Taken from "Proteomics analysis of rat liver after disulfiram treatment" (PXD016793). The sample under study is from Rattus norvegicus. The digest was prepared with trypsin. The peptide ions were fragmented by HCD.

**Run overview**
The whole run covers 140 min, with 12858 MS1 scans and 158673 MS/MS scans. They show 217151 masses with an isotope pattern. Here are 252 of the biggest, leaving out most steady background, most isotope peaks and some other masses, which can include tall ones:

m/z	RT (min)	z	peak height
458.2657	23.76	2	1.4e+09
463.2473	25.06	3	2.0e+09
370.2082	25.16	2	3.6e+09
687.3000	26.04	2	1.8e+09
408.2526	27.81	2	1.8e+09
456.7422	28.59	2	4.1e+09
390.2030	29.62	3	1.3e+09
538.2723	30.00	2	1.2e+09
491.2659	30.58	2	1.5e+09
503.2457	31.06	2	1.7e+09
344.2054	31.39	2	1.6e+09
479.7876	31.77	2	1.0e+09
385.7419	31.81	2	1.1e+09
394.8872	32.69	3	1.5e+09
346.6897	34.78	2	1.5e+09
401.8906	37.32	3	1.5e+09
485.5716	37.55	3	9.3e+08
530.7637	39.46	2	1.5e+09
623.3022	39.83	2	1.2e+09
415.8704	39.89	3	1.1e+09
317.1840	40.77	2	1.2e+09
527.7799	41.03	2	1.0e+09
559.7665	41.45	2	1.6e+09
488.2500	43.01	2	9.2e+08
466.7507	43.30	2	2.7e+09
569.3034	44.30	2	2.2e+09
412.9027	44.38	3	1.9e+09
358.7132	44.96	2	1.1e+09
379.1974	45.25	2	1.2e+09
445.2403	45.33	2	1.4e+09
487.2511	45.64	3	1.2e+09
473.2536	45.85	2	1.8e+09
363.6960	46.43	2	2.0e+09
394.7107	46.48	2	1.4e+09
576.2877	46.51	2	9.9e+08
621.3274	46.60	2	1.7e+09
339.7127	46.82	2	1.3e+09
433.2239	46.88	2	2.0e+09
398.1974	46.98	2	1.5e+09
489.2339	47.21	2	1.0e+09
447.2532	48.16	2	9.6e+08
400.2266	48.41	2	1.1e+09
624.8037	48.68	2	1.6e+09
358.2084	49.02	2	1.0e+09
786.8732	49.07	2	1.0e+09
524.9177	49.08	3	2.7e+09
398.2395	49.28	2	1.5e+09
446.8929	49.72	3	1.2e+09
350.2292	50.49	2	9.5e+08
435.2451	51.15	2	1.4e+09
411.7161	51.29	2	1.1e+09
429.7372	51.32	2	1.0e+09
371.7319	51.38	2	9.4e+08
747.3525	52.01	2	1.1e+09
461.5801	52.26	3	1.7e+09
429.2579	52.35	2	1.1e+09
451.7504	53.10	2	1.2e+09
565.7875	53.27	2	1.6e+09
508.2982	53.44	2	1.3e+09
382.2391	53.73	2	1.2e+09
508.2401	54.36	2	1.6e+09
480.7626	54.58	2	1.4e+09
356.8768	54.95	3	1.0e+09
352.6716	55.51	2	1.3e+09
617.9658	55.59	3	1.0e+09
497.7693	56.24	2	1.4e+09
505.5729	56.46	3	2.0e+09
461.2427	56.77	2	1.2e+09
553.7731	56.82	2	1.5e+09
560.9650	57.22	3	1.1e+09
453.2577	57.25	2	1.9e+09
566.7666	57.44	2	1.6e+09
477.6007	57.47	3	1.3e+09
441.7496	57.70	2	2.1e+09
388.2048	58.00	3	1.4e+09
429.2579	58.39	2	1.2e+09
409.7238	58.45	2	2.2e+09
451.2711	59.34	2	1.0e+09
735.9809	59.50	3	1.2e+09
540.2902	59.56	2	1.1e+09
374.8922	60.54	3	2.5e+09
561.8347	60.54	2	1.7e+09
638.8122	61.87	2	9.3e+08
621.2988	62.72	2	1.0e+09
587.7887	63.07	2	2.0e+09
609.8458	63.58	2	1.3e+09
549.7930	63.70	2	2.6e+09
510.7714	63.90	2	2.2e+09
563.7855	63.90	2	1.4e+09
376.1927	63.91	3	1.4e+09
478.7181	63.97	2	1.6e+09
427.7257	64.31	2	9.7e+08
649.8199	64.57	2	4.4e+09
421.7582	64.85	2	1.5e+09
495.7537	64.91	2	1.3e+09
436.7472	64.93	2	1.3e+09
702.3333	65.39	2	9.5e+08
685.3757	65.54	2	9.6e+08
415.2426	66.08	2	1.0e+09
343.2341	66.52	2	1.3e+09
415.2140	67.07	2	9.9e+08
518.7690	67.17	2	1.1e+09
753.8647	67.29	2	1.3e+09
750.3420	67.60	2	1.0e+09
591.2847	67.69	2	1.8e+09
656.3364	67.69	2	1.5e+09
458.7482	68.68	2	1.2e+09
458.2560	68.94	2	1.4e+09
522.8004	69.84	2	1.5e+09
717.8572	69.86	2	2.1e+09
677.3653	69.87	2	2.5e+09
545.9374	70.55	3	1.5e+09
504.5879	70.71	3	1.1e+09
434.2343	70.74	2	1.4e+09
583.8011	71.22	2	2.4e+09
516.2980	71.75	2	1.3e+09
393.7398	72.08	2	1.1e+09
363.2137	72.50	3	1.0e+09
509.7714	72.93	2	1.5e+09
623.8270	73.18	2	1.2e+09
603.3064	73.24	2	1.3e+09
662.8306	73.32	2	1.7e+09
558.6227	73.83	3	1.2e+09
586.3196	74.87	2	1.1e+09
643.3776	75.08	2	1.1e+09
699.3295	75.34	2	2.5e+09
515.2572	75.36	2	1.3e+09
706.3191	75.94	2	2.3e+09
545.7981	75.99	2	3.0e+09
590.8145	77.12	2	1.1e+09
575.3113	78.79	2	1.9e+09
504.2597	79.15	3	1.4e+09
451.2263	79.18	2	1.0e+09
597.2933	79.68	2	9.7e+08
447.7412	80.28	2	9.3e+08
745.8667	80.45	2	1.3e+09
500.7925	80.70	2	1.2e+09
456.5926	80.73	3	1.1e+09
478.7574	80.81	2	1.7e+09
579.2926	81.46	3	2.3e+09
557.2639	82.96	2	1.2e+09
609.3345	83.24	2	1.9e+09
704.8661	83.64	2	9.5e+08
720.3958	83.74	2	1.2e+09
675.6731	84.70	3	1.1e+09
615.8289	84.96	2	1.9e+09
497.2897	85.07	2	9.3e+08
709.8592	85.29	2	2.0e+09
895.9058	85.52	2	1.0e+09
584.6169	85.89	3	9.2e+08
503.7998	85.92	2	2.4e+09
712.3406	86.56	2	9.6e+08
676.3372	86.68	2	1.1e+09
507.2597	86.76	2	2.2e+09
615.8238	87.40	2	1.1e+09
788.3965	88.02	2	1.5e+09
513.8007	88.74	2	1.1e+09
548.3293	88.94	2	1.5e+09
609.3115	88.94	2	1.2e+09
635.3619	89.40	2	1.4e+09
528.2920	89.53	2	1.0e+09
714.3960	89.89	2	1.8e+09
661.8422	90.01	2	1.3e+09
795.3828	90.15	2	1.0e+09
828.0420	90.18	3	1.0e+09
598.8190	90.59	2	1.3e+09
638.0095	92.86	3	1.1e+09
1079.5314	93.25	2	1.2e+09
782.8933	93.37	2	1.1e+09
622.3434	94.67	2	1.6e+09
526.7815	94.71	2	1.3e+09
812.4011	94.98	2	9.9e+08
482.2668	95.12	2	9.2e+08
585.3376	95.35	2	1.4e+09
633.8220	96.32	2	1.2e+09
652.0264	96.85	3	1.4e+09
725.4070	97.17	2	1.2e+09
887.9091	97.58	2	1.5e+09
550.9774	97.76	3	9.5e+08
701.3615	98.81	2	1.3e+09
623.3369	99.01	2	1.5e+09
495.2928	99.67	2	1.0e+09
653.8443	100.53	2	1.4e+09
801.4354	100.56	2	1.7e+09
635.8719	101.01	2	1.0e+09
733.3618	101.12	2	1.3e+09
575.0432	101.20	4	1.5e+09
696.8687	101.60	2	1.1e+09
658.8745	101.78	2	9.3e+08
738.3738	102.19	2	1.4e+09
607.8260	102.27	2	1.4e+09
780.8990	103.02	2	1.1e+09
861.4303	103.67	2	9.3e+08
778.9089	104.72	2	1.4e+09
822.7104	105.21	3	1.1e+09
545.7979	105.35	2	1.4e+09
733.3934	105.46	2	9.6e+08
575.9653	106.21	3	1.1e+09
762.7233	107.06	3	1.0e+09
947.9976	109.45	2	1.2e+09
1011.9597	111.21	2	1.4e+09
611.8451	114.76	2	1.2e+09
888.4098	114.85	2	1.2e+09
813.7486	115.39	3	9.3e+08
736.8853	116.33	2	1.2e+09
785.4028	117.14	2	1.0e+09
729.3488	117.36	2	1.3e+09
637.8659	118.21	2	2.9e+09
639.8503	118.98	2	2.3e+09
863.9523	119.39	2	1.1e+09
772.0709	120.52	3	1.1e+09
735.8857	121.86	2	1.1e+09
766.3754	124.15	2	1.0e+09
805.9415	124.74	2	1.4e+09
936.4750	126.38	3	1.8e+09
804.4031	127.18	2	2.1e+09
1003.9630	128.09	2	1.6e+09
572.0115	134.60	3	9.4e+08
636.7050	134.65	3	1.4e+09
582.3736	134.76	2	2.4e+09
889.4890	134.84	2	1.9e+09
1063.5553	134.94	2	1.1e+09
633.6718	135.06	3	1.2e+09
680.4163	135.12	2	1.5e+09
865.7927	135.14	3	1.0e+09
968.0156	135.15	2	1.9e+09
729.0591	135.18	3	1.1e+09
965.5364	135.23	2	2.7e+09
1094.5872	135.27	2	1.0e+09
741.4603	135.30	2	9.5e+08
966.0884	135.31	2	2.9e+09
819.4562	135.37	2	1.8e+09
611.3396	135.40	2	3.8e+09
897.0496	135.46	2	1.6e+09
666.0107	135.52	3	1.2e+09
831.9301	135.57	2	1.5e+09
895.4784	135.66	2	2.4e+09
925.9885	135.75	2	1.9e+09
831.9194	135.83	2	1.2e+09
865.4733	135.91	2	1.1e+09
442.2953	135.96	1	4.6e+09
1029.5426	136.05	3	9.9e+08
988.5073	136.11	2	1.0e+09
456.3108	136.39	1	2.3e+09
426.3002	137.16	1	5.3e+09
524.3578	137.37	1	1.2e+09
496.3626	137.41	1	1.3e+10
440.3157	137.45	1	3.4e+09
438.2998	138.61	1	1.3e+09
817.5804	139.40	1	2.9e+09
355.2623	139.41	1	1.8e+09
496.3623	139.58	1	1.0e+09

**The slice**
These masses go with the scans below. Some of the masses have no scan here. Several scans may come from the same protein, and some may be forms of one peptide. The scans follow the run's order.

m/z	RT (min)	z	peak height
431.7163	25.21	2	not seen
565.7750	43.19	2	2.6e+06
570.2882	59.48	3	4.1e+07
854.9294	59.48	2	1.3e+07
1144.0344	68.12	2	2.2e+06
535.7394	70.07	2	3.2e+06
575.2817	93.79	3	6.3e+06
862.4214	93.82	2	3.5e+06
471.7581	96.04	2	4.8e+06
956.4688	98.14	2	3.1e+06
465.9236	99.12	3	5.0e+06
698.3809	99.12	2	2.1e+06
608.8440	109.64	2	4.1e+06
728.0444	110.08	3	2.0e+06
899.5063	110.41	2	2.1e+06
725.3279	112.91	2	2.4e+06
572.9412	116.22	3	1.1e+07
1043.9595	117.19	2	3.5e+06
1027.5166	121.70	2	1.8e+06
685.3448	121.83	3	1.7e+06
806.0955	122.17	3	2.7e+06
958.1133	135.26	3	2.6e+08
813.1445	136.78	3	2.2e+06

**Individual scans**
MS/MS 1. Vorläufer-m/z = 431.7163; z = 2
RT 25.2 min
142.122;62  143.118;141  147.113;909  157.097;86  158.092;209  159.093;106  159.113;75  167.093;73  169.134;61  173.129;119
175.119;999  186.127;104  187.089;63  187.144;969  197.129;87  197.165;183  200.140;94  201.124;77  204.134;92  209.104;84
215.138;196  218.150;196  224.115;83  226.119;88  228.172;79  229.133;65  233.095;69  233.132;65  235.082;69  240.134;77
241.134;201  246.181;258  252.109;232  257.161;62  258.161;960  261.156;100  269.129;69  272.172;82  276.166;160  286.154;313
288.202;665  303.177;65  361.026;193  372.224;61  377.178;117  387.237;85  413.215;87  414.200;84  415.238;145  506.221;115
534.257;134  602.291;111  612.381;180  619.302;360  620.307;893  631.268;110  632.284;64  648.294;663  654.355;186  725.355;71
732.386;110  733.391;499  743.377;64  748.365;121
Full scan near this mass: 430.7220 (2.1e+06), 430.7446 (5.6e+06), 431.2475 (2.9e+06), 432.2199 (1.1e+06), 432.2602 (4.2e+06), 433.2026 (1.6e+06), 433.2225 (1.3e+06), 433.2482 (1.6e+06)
Rank 1: TLNEETR (very likely, 95%)
Protein: ATPase family AAA domain-containing protein 3A (Atad3a, Q3KRE0)
Assignments: y1-NH3 (158.092); y1 (175.119); a2 (187.144); b2-H2O (197.129); b2 (215.138); y2-H2O (258.161); y2 (276.166); y4 (534.257); y5-NH3 (631.268); y5 (648.294); y6-H2O (743.377)

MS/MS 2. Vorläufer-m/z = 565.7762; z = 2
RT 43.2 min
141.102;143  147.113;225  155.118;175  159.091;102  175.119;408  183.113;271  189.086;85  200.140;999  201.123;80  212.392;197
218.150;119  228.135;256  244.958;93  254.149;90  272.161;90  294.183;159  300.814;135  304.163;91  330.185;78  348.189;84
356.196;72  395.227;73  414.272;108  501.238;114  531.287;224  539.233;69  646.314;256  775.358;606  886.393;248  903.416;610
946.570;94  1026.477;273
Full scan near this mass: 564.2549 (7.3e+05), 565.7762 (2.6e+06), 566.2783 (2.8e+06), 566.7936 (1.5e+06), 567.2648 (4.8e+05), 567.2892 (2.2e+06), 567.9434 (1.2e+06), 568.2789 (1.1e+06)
Rank 1: NLQEDNLER (near certain, 99%)
Protein: Transmembrane emp24 domain-containing protein 1 (Tmed1, Q5BK85)
Assignments: y1 (175.119); a2 (200.140); b2 (228.135); y2 (304.163); b3 (356.196); y4 (531.287); y5 (646.314); y6 (775.358); y7-NH3 (886.393); y7 (903.416)

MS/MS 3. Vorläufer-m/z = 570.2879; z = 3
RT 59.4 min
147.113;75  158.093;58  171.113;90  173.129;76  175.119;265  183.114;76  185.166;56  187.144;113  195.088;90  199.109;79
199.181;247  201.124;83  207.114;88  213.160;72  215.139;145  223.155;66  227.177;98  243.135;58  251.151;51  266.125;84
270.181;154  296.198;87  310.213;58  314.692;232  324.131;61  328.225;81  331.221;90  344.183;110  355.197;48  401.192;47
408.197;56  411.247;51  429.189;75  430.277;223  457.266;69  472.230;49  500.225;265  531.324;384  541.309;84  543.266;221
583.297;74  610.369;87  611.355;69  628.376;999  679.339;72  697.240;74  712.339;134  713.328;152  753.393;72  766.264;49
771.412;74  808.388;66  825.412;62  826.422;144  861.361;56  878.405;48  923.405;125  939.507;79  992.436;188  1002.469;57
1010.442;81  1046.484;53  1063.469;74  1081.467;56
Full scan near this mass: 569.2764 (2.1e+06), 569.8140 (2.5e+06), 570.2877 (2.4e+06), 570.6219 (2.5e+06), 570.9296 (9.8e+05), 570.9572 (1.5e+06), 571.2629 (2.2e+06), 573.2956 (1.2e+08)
Rank 1: LIGHEEEDSAPTGVVR (near certain, 99%)
Protein: Ac2-233 (Igtp, Q7TPJ1)
Assignments: y1-NH3 (158.093); int(IG) (171.113); y1 (175.119); int(GH) (195.088); int(PT) (199.109); a2 (199.181); b2 (227.177); y6²⁺ (314.692); int(GHE) (324.131); int(PTGV) (355.197); y4 (430.277); y5 (531.324); y6-H2O (610.369); y6-NH3 (611.355); y6 (628.376); b6 (679.339); y13²⁺ (713.328); b7 (808.388); b8 (923.405); b9-H2O (992.436); b9 (1010.442); b10-H2O (1063.469); b10 (1081.467)

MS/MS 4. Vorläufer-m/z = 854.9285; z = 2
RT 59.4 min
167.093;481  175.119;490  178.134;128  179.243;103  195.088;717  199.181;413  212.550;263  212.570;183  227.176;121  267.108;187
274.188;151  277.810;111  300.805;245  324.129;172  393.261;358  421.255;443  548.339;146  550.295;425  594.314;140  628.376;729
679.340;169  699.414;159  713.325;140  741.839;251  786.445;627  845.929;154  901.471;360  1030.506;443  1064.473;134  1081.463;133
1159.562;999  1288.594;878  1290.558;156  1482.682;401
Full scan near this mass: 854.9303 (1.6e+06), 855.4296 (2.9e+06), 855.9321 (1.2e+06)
Same neutral mass as scan 3, in a different charge state and at about the same time. Shared peaks include scan 3's b2, b6, b10, y1, y6 and y13²⁺.
Rank 1: LIGHEEEDSAPTGVVR (near certain, 99%)
Protein: Ac2-233 (Igtp, Q7TPJ1)
Assignments: int(GH-CO) (167.093); y1 (175.119); int(GH) (195.088); a2 (199.181); b2 (227.176); int(HE) (267.108); y2 (274.188); int(GHE) (324.129); a4 (393.261); b4 (421.255); b5 (550.295); y6 (628.376); b6 (679.340); y7 (699.414); y13²⁺ (713.325); y14²⁺ (741.839); y8 (786.445); p-H2O²⁺ (845.929); y9 (901.471); y10 (1030.506); b10 (1081.463); y11 (1159.562); y12 (1288.594); y14 (1482.682)

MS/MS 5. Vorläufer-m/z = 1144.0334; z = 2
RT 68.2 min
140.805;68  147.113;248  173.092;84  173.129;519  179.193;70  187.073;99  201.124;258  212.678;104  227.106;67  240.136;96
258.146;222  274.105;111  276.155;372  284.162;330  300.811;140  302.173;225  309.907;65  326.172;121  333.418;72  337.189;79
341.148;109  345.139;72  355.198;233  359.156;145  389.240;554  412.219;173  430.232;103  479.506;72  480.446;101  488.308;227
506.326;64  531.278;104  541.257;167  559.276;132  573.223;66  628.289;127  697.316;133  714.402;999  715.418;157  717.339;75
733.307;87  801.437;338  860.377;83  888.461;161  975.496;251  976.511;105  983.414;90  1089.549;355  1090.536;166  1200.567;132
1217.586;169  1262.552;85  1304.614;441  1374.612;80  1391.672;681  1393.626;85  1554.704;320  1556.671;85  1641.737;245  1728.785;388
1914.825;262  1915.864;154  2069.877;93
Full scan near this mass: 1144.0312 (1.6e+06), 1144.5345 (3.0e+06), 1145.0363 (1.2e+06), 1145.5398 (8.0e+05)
Rank 1: SITAGESSYSSQNSSSPEVIEK (near certain, 99%)
Protein: Ac2-233 (Igtp, Q7TPJ1)
Assignments: y1 (147.113); int(TA) (173.092); a2 (173.129); int(GE) (187.073); b2 (201.124); y2-H2O (258.146); int(GES) (274.105); y2 (276.155); b3-H2O (284.162); b3 (302.173); int(PEV) (326.172); int(AGES) (345.139); b4-H2O (355.198); int(TAGE) (359.156); y3 (389.240); b5-H2O (412.219); b5 (430.232); y4 (488.308); a6 (531.278); b6-H2O (541.257); b6 (559.276); b7-H2O (628.289); y6 (714.402); y7 (801.437); y8 (888.461); y9 (975.496); b10 (983.414); y10 (1089.549); y11-NH3 (1200.567); y11 (1217.586); y12 (1304.614); y13-NH3 (1374.612); y13 (1391.672); y14 (1554.704); y15 (1641.737); y16 (1728.785); y18 (1914.825); y20-NH3 (2069.877)

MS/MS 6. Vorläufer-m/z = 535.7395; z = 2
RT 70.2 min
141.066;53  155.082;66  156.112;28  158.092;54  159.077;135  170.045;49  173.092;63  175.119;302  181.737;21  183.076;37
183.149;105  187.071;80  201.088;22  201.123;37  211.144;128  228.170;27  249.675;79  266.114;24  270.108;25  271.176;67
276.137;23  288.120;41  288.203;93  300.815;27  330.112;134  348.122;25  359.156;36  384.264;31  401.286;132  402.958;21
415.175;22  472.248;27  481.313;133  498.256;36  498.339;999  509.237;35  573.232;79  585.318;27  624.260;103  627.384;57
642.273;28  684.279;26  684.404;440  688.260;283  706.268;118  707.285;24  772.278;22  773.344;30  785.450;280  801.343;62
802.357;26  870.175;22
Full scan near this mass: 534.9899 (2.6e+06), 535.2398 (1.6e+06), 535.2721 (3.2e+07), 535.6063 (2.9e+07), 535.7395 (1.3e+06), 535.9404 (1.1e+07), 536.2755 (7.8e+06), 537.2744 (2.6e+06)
Rank 1: unidentified
Some peaks fit a peptide that may have been co-isolated: EAM(+15.99)KDDITGEPLIR, 3+, precursor 535.27. Ions: y1 (175.119); b2 (201.088); y2 (288.203); b3 (348.122); y3 (401.286); y4 (498.339); y5 (627.384); y6 (684.404); b6 (706.268); y7 (785.450)

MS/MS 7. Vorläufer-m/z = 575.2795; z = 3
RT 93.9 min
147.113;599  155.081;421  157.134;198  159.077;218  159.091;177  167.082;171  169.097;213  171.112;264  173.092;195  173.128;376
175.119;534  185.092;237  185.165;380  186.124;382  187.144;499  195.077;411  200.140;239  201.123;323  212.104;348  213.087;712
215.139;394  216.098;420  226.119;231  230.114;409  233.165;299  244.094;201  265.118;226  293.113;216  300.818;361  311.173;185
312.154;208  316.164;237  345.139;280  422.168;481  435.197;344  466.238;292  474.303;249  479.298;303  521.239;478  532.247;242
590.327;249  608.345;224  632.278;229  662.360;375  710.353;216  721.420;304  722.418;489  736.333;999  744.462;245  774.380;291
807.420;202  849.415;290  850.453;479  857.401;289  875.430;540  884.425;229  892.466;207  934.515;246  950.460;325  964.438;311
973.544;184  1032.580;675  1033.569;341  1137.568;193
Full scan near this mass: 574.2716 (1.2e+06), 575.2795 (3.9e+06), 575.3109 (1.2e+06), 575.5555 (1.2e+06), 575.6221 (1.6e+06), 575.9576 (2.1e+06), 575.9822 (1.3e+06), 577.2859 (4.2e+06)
Rank 1: YRDPLETLSQVC(+57.02)DK (very likely, 90%)
Protein: Ac2-233 (Igtp, Q7TPJ1)
Assignments: y1 (147.113); y3 (422.168); b3 (435.197); y4 (521.239); b4 (532.247); y5-NH3 (632.278); y6 (736.333); b6 (774.380); y7 (849.415); b7-H2O (857.401); b7 (875.430); y8 (950.460)

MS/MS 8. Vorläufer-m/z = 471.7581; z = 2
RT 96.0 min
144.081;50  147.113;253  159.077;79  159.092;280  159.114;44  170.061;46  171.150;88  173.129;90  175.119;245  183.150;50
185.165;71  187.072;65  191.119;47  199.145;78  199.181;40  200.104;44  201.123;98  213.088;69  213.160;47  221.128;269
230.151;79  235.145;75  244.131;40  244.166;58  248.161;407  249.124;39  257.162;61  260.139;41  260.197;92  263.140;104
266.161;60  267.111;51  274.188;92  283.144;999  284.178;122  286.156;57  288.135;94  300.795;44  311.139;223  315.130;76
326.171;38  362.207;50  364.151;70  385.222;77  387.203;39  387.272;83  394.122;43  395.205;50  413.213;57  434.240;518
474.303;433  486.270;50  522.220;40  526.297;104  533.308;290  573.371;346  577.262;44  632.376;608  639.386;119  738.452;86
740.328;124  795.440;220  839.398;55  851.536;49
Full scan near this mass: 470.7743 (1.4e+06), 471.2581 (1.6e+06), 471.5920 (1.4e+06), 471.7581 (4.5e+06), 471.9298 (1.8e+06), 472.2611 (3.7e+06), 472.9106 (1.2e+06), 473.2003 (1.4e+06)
Rank 1: FYVVWTK (near certain, 99%)
Protein: Ac2-233 (Igtp, Q7TPJ1)
Assignments: y1 (147.113); Imm-W (159.092); int(VV-CO) (171.150); int(VV) (199.145); y2-H2O (230.151); int(YV-CO) (235.145); y2 (248.161); int(WT-CO) (260.139); int(YV) (263.140); a2 (283.144); int(VW) (286.156); int(WT) (288.135); b2 (311.139); int(YVV) (362.207); int(VVW) (385.222); int(VWT) (387.203); y3 (434.240); int(VVWT) (486.270); y4 (533.308); y5 (632.376); y6 (795.440)
Probable second peptide in the scan: AFKDDYVVSLVR, 3+, precursor 471.26. Ions: y1 (175.119); y2 (274.188); y3 (387.272); y4 (474.303); y5 (573.371); b5 (577.262); b6 (740.328); b7 (839.398)

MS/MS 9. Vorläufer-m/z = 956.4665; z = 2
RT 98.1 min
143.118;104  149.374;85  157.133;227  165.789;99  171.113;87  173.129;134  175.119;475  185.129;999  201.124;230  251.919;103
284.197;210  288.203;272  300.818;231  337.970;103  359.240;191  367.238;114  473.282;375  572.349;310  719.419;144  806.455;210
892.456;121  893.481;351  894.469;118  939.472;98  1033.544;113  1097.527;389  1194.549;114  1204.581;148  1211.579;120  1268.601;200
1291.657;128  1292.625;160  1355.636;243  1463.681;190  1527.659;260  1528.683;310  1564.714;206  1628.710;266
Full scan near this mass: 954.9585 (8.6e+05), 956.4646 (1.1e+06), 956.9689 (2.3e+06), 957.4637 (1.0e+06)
Rank 1: IAVTGDSGNGM(+15.99)SSFVNALR (near certain, 99%)
Protein: Ac2-233 (Igtp, Q7TPJ1)
Assignments: int(AV-CO) (143.118); a2 (157.133); int(AV) (171.113); int(VT-CO) (173.129); y1 (175.119); b2 (185.129); int(VT) (201.124); b3 (284.197); y2 (288.203); y3 (359.240); b4-H2O (367.238); y4 (473.282); y5 (572.349); y6 (719.419); y7 (806.455); y8 (893.481); y10-CH4SO (1033.544); y10 (1097.527); y11-NH3 (1194.549); y11 (1211.579); y12 (1268.601); y13 (1355.636); y15-CH4SO (1463.681); y15 (1527.659); y16 (1628.710)

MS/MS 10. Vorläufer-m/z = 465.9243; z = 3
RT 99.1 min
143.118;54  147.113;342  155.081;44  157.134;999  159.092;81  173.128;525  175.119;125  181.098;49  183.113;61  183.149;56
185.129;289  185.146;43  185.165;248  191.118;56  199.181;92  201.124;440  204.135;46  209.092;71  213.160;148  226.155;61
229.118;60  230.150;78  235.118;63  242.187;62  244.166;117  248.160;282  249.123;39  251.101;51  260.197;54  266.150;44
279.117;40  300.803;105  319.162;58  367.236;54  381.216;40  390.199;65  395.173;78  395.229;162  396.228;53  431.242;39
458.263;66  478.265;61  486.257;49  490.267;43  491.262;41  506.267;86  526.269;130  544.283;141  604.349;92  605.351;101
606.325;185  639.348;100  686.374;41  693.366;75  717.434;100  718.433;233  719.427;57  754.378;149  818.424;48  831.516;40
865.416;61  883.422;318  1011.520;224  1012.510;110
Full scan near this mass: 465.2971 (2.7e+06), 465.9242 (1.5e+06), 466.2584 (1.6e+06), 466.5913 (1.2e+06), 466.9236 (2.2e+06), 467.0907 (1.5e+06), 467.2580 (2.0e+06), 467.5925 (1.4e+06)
Rank 1: ALSLKEDLMFTK (near certain, 99%)
Protein: Ac2-233 (Igtp, Q7TPJ1)
Assignments: y1 (147.113); a2 (157.134); int(LS-CO) (173.128); int(LS-H2O) (183.113); b2 (185.129); int(LS) (201.124); int(DL) (229.118); y2-H2O (230.150); int(LK) (242.187); a3 (244.166); y2 (248.160); int(FT) (249.123); int(MF) (279.117); b4-H2O (367.236); y3 (395.229); int(SLKE) (458.263); int(LKED) (486.257); y8²⁺ (506.267); y4 (526.269); y10²⁺ (606.325); y5 (639.348); y6 (754.378); y7-H2O (865.416); y7 (883.422); y8 (1011.520)

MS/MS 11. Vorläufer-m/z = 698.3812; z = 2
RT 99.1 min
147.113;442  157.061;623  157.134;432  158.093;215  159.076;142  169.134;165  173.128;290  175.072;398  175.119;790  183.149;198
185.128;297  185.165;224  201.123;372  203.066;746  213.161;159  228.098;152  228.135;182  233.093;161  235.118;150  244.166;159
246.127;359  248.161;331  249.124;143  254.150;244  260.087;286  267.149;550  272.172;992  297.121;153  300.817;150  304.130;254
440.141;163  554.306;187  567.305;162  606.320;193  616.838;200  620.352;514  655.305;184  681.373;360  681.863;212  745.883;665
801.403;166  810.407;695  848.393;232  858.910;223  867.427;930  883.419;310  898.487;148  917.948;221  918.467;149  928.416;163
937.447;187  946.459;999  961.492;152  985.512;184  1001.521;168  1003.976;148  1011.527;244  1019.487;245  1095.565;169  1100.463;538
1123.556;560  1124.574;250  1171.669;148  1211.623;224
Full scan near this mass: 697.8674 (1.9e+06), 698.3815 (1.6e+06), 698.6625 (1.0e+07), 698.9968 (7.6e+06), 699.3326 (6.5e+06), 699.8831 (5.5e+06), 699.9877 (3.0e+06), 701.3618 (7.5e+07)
The same neutral mass as scan 10, at another charge and at about the same time. The peaks in common include that scan's b2, y1, y2, y7, y8 and y10²⁺.
Rank 1: ALSLKEDLMFTK (near certain, 99%)
Protein: Ac2-233 (Igtp, Q7TPJ1)
Assignments: y1 (147.113); a2 (157.134); b2 (185.128); a3 (244.166); y2 (248.161); b3-H2O (254.150); y10²⁺ (606.320); y7 (883.419); b9 (1001.521); y8 (1011.527); y10 (1211.623)

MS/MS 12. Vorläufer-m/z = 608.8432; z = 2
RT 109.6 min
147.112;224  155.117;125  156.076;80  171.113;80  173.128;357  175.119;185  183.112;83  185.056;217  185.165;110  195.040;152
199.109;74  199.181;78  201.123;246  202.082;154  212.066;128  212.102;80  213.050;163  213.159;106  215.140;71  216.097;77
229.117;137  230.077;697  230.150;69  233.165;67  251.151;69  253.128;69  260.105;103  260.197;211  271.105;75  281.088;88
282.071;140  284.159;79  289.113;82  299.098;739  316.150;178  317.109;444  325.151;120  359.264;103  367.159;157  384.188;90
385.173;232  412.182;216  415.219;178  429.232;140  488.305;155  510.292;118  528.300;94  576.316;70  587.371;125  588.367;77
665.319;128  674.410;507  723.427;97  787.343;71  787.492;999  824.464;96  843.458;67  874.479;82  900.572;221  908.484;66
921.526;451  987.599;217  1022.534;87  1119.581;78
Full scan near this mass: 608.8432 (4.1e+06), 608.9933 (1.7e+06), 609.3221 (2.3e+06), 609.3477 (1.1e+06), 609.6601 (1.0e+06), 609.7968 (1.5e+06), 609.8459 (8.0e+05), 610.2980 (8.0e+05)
Rank 1: DNSILSVEVIK (near certain, 99%)
Protein: Ac2-233 (Igtp, Q7TPJ1)
Assignments: y1 (147.112); int(SI-CO) (173.128); int(SI-H2O) (183.112); int(VI-CO) (185.165); int(SI) (201.123); a2 (202.082); b2-H2O (212.066); b2-NH3 (213.050); int(VI) (213.159); int(VE) (229.117); b2 (230.077); y2 (260.197); a3 (289.113); b3-H2O (299.098); int(SVE) (316.150); b3 (317.109); y3 (359.264); b4-H2O (412.182); int(SVEV) (415.219); int(LSVE) (429.232); y4 (488.305); y5 (587.371); y6 (674.410); y7 (787.492); y8 (900.572); y9 (987.599)

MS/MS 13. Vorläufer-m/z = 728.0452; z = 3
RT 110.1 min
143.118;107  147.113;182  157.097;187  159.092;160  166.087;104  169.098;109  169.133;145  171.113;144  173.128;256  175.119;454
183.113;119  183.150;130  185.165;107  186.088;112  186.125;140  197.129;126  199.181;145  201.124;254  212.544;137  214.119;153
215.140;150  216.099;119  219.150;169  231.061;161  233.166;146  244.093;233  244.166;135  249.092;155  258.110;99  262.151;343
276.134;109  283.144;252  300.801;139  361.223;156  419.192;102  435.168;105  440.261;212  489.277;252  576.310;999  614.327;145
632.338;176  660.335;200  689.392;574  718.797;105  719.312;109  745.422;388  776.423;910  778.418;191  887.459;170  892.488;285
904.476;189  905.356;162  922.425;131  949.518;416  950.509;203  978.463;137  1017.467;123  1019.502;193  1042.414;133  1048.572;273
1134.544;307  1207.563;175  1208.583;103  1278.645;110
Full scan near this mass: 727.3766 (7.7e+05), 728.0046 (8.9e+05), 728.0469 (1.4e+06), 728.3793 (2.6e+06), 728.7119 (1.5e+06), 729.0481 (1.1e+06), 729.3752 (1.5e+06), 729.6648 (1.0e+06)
Rank 1: KVFQEIFGVDDQSLSQVSR (near certain, 99%)
Protein: Ac2-233 (Igtp, Q7TPJ1)
Assignments: int(GV) (157.097); int(SL-CO) (173.128); y1 (175.119); int(SL-H2O) (183.113); int(SL) (201.124); int(QS) (216.099); int(DD) (231.061); int(DQ) (244.093); int(QE) (258.110); y2 (262.151); int(FQ) (276.134); y3 (361.223); int(FGVD) (419.192); y4 (489.277); y5 (576.310); b5-H2O (614.327); b5 (632.338); y6 (689.392); b6 (745.422); y7 (776.423); y8-NH3 (887.459); b7 (892.488); y8 (904.476); b8 (949.518); y9 (1019.502); b9 (1048.572); y10 (1134.544); b11 (1278.645)

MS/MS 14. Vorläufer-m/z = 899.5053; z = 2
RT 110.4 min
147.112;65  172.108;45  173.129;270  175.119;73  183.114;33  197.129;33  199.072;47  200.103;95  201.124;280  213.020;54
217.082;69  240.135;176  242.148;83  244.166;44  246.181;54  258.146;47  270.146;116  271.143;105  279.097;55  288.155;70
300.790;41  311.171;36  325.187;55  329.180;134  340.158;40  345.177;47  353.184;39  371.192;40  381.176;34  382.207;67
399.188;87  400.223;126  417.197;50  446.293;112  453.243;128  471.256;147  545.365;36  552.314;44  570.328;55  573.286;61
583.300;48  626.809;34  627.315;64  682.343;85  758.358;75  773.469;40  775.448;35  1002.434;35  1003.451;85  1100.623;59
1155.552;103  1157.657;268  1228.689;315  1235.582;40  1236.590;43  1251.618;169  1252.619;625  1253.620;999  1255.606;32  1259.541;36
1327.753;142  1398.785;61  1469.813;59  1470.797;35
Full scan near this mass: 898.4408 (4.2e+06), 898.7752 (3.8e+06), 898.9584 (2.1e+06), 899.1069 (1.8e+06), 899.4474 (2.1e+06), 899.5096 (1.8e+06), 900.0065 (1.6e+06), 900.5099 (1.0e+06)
Rank 1: SIQAAVAGGNGVEVVSIVK (near certain, 99%)
Protein: Ac2-233 (Igtp, Q7TPJ1)
Assignments: y1 (147.112); a2 (173.129); b2-H2O (183.114); b2 (201.124); int(AAV) (242.148); y2 (246.181); b3-H2O (311.171); b3 (329.180); b4-H2O (382.207); b4 (400.223); y4 (446.293); b5-H2O (453.243); b5 (471.256); y5 (545.365); b6-H2O (552.314); b6 (570.328); y7 (773.469); y11 (1100.623); y12 (1157.657); y13 (1228.689); y14 (1327.753); y15 (1398.785); y16 (1469.813)

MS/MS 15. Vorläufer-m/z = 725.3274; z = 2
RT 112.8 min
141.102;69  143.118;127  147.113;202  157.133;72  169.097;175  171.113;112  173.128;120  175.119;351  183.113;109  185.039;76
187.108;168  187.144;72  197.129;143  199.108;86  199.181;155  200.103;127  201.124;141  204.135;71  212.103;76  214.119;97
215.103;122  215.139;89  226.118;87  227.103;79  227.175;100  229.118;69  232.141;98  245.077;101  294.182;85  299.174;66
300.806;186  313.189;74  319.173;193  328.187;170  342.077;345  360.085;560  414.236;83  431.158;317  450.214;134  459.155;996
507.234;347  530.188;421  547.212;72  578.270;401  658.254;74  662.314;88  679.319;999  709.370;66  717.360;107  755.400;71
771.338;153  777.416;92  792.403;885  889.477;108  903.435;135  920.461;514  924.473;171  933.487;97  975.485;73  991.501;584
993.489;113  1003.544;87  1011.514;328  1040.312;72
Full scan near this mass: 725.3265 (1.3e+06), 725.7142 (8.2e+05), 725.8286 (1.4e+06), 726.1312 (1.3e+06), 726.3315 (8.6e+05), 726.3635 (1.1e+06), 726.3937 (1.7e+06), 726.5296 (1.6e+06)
Rank 1: C(+39.99)SEVAQLTAGMSGR (likely, 70%); alternatively something unlisted (long shot, 30%)
Protein: ATPase family AAA domain-containing protein 3A (Atad3a, Q3KRE0), if the peptide is right
Assignments: int(VA-CO) (143.118); int(VA) (171.113); y1 (175.119); int(LT-CO) (187.144); int(LT-H2O) (197.129); int(AQ) (200.103); int(EV-CO) (201.124); int(LT) (215.139); int(EV) (229.118); y2 (232.141); int(VAQ) (299.174); int(AQL) (313.189); y3 (319.173); b3-H2O (342.077); b3 (360.085); int(AQLT) (414.236); a4 (431.158); y4 (450.214); b4 (459.155); y5 (507.234); b5 (530.188); y6 (578.270); b6 (658.254); y7 (679.319); b7 (771.338); y8 (792.403); y9-NH3 (903.435); y9 (920.461); y10 (991.501)

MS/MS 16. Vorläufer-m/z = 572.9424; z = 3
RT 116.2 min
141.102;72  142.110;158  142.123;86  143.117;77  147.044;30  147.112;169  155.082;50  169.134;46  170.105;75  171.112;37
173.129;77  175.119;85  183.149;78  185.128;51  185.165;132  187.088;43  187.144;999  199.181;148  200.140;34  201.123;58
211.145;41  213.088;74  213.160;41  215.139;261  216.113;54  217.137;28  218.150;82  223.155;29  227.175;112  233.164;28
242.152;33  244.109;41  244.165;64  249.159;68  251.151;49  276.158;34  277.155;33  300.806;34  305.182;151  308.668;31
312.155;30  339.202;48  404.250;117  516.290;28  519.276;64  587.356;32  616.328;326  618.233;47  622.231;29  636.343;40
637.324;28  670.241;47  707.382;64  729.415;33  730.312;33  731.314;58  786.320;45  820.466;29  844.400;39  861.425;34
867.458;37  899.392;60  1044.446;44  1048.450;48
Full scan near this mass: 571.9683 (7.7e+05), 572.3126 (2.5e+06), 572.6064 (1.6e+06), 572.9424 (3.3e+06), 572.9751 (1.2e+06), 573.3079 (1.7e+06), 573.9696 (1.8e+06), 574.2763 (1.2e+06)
Rank 1: none found

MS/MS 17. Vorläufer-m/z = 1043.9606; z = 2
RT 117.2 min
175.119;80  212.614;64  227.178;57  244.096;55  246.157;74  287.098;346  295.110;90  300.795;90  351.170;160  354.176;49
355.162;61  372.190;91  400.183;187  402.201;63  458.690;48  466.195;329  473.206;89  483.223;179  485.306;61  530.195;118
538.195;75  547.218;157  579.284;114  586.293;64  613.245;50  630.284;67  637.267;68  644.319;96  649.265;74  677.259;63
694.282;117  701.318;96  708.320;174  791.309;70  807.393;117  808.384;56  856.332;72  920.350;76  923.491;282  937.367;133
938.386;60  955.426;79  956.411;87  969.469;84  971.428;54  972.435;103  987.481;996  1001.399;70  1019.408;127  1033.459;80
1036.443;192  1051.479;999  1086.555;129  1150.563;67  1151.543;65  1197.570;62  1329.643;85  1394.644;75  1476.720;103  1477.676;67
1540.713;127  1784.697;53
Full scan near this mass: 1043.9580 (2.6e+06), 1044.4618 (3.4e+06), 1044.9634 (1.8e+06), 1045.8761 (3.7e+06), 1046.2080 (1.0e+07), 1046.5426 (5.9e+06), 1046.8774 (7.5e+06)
Rank 1: no peptide assigned

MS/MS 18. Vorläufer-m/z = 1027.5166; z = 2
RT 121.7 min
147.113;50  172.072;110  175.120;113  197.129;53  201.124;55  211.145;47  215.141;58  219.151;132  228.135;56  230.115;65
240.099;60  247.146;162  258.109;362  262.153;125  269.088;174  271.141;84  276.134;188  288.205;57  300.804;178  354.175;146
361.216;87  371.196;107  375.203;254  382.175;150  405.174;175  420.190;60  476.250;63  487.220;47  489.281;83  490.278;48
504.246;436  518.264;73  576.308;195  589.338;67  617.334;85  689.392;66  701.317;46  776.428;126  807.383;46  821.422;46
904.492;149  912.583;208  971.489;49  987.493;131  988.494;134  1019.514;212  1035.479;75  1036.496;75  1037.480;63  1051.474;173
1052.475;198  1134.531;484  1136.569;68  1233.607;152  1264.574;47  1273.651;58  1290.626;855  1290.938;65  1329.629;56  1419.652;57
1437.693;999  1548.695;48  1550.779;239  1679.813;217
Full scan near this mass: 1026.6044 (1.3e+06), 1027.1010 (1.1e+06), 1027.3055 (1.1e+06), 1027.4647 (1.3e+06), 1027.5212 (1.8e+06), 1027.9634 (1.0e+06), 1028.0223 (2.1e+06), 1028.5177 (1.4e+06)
Against scan 13, this peptide measures about 128.10 Da lighter. Shared peaks include scan 13's y3, y4, y5, y6, y7, y8, y9 and y10. Moved by the same mass: that scan's b5 to 504.246 (b4 here), b6 to 617.334 (b5 here), b8 to 821.422 (b7 here).
Rank 1: VFQEIFGVDDQSLSQVSR (near certain, 99%)
Protein: Ac2-233 (Igtp, Q7TPJ1)
Assignments: y1 (175.120); int(SL) (201.124); a2 (219.151); int(QV) (228.135); int(QE-CO) (230.115); int(QE-H2O) (240.099); b2 (247.146); int(QE) (258.109); y2 (262.153); int(FQ) (276.134); y3 (361.216); b3 (375.203); a4 (476.250); b4-NH3 (487.220); y4 (489.281); b4 (504.246); int(FQEI) (518.264); y5 (576.308); a5 (589.338); b5 (617.334); y6 (689.392); y7 (776.428); b7 (821.422); y8 (904.492); y9 (1019.514); y10 (1134.531); y11 (1233.607); y12 (1290.626); y13 (1437.693); b14-NH3 (1548.695); y14 (1550.779); y15 (1679.813)

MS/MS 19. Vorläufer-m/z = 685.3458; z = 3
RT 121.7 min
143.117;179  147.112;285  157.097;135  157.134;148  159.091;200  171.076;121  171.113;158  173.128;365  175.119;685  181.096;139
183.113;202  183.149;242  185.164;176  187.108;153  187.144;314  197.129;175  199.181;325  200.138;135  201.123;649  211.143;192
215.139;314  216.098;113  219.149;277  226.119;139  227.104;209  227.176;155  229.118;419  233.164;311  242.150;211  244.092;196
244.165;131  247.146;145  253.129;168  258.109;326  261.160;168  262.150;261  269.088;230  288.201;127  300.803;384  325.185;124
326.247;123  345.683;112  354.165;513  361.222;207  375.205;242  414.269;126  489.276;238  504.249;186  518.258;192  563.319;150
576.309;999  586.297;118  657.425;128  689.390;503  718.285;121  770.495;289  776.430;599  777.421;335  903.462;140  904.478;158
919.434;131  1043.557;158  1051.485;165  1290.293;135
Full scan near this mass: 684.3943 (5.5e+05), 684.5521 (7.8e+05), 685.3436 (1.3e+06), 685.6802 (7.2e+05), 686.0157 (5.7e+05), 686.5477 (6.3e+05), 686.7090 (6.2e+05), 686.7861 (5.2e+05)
The same neutral mass as scan 18, at another charge and at about the same time. Recurring here: that scan's y1, y2, y3, y4, y5, y6, y7 and y8.
Rank 1: VFQEIFGVDDQSLSQVSR (near certain, 99%)
Protein: Ac2-233 (Igtp, Q7TPJ1)
Assignments: y1 (175.119); a2 (219.149); b2 (247.146); y2 (262.150); y3 (361.222); b3 (375.205); y4 (489.276); b4 (504.249); int(FQEI) (518.258); y5 (576.309); y6 (689.390); y7 (776.430); b8-NH3 (903.462); y8 (904.478)

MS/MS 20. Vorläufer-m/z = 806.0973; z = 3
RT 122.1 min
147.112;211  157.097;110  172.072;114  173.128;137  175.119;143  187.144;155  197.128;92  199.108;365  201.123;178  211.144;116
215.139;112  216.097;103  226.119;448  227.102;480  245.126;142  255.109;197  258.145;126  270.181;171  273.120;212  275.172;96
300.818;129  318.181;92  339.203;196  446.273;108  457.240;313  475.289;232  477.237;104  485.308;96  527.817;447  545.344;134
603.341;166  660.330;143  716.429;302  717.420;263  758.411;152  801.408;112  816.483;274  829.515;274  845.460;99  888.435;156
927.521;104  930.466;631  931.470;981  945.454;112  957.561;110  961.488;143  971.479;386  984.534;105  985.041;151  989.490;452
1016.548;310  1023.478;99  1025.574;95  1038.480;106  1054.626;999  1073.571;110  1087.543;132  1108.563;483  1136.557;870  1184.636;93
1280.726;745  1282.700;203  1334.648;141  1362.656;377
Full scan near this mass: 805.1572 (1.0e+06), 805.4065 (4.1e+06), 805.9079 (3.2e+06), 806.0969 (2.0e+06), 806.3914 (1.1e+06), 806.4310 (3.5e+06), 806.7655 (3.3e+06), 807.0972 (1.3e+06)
Rank 1: LDRDISTSTFPEPQLLQSIQK (near certain, 99%)
Protein: Ac2-233 (Igtp, Q7TPJ1)
Assignments: y1 (147.112); int(PE-CO) (199.108); a2 (201.123); int(QS) (216.097); int(PQ) (226.119); int(PE) (227.102); int(FP) (245.126); y2-NH3 (258.145); y2 (275.172); int(PQL) (339.203); int(QSIQ) (457.240); y4 (475.289); y9²⁺ (527.817); y5 (603.341); y6 (716.429); b7 (801.408); y7 (829.515); b8 (888.435); y8 (957.561); a9 (961.488); b9-H2O (971.479); b9 (989.490); y9 (1054.626); a10 (1108.563); b10 (1136.557); y11 (1280.726); b12 (1362.656)

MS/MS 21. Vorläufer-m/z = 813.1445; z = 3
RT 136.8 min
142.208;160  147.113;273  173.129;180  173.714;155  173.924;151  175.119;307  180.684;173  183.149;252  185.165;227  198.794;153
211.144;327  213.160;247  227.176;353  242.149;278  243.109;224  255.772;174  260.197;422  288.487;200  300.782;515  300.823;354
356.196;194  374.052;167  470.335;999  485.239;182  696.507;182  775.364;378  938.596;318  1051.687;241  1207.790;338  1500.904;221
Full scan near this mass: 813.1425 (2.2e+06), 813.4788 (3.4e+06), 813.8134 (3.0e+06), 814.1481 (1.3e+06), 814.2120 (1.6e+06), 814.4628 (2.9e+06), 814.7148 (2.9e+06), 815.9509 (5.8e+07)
Rank 1: LLLQSLGDSTMAGVLNQLLPLIK (very likely, 90%)
Protein: Sec1 family domain containing 2 (Scfd2, Q5U2R9)
Assignments: y1 (147.113); b2 (227.176); y2 (260.197); int(LNQ) (356.196); y4 (470.335); y6 (696.507); y8 (938.596); y9 (1051.687); y11 (1207.790)

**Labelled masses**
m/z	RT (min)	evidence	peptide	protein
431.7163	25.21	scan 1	TLNEETR	Atad3a
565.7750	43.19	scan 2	NLQEDNLER	Tmed1
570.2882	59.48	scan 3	LIGHEEEDSAPTGVVR	Igtp
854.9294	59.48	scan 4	LIGHEEEDSAPTGVVR	Igtp
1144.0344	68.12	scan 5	SITAGESSYSSQNSSSPEVIEK	Igtp
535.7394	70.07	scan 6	unlabelled	-
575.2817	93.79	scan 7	YRDPLETLSQVC(+57.02)DK	Igtp
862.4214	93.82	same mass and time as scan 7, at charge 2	YRDPLETLSQVC(+57.02)DK	Igtp
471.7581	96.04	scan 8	FYVVWTK	Igtp
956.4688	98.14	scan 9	IAVTGDSGNGM(+15.99)SSFVNALR	Igtp
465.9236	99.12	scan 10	ALSLKEDLMFTK	Igtp
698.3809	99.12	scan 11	ALSLKEDLMFTK	Igtp
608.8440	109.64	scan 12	DNSILSVEVIK	Igtp
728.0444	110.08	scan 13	KVFQEIFGVDDQSLSQVSR	Igtp
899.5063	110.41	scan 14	SIQAAVAGGNGVEVVSIVK	Igtp
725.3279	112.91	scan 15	C(+39.99)SEVAQLTAGMSGR (uncertain)	Atad3a, if the peptide is right
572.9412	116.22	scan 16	unlabelled	-
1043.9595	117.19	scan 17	unlabelled	-
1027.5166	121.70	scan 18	VFQEIFGVDDQSLSQVSR	Igtp
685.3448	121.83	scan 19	VFQEIFGVDDQSLSQVSR	Igtp
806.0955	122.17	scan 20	LDRDISTSTFPEPQLLQSIQK	Igtp
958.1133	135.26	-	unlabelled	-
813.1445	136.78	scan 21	LLLQSLGDSTMAGVLNQLLPLIK	Scfd2

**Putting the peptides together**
- Scans 3, 4, 5, 7, 8, 9, 10, 11, 12, 13, 14, 18, 19 and 20: 11 peptides of Ac2-233 (Igtp, Q7TPJ1). These scans cover residues 544-565, 596-630, 702-729, 774-787, 793-804, 1087-1116 and 1355-1373 of its 1431 residues.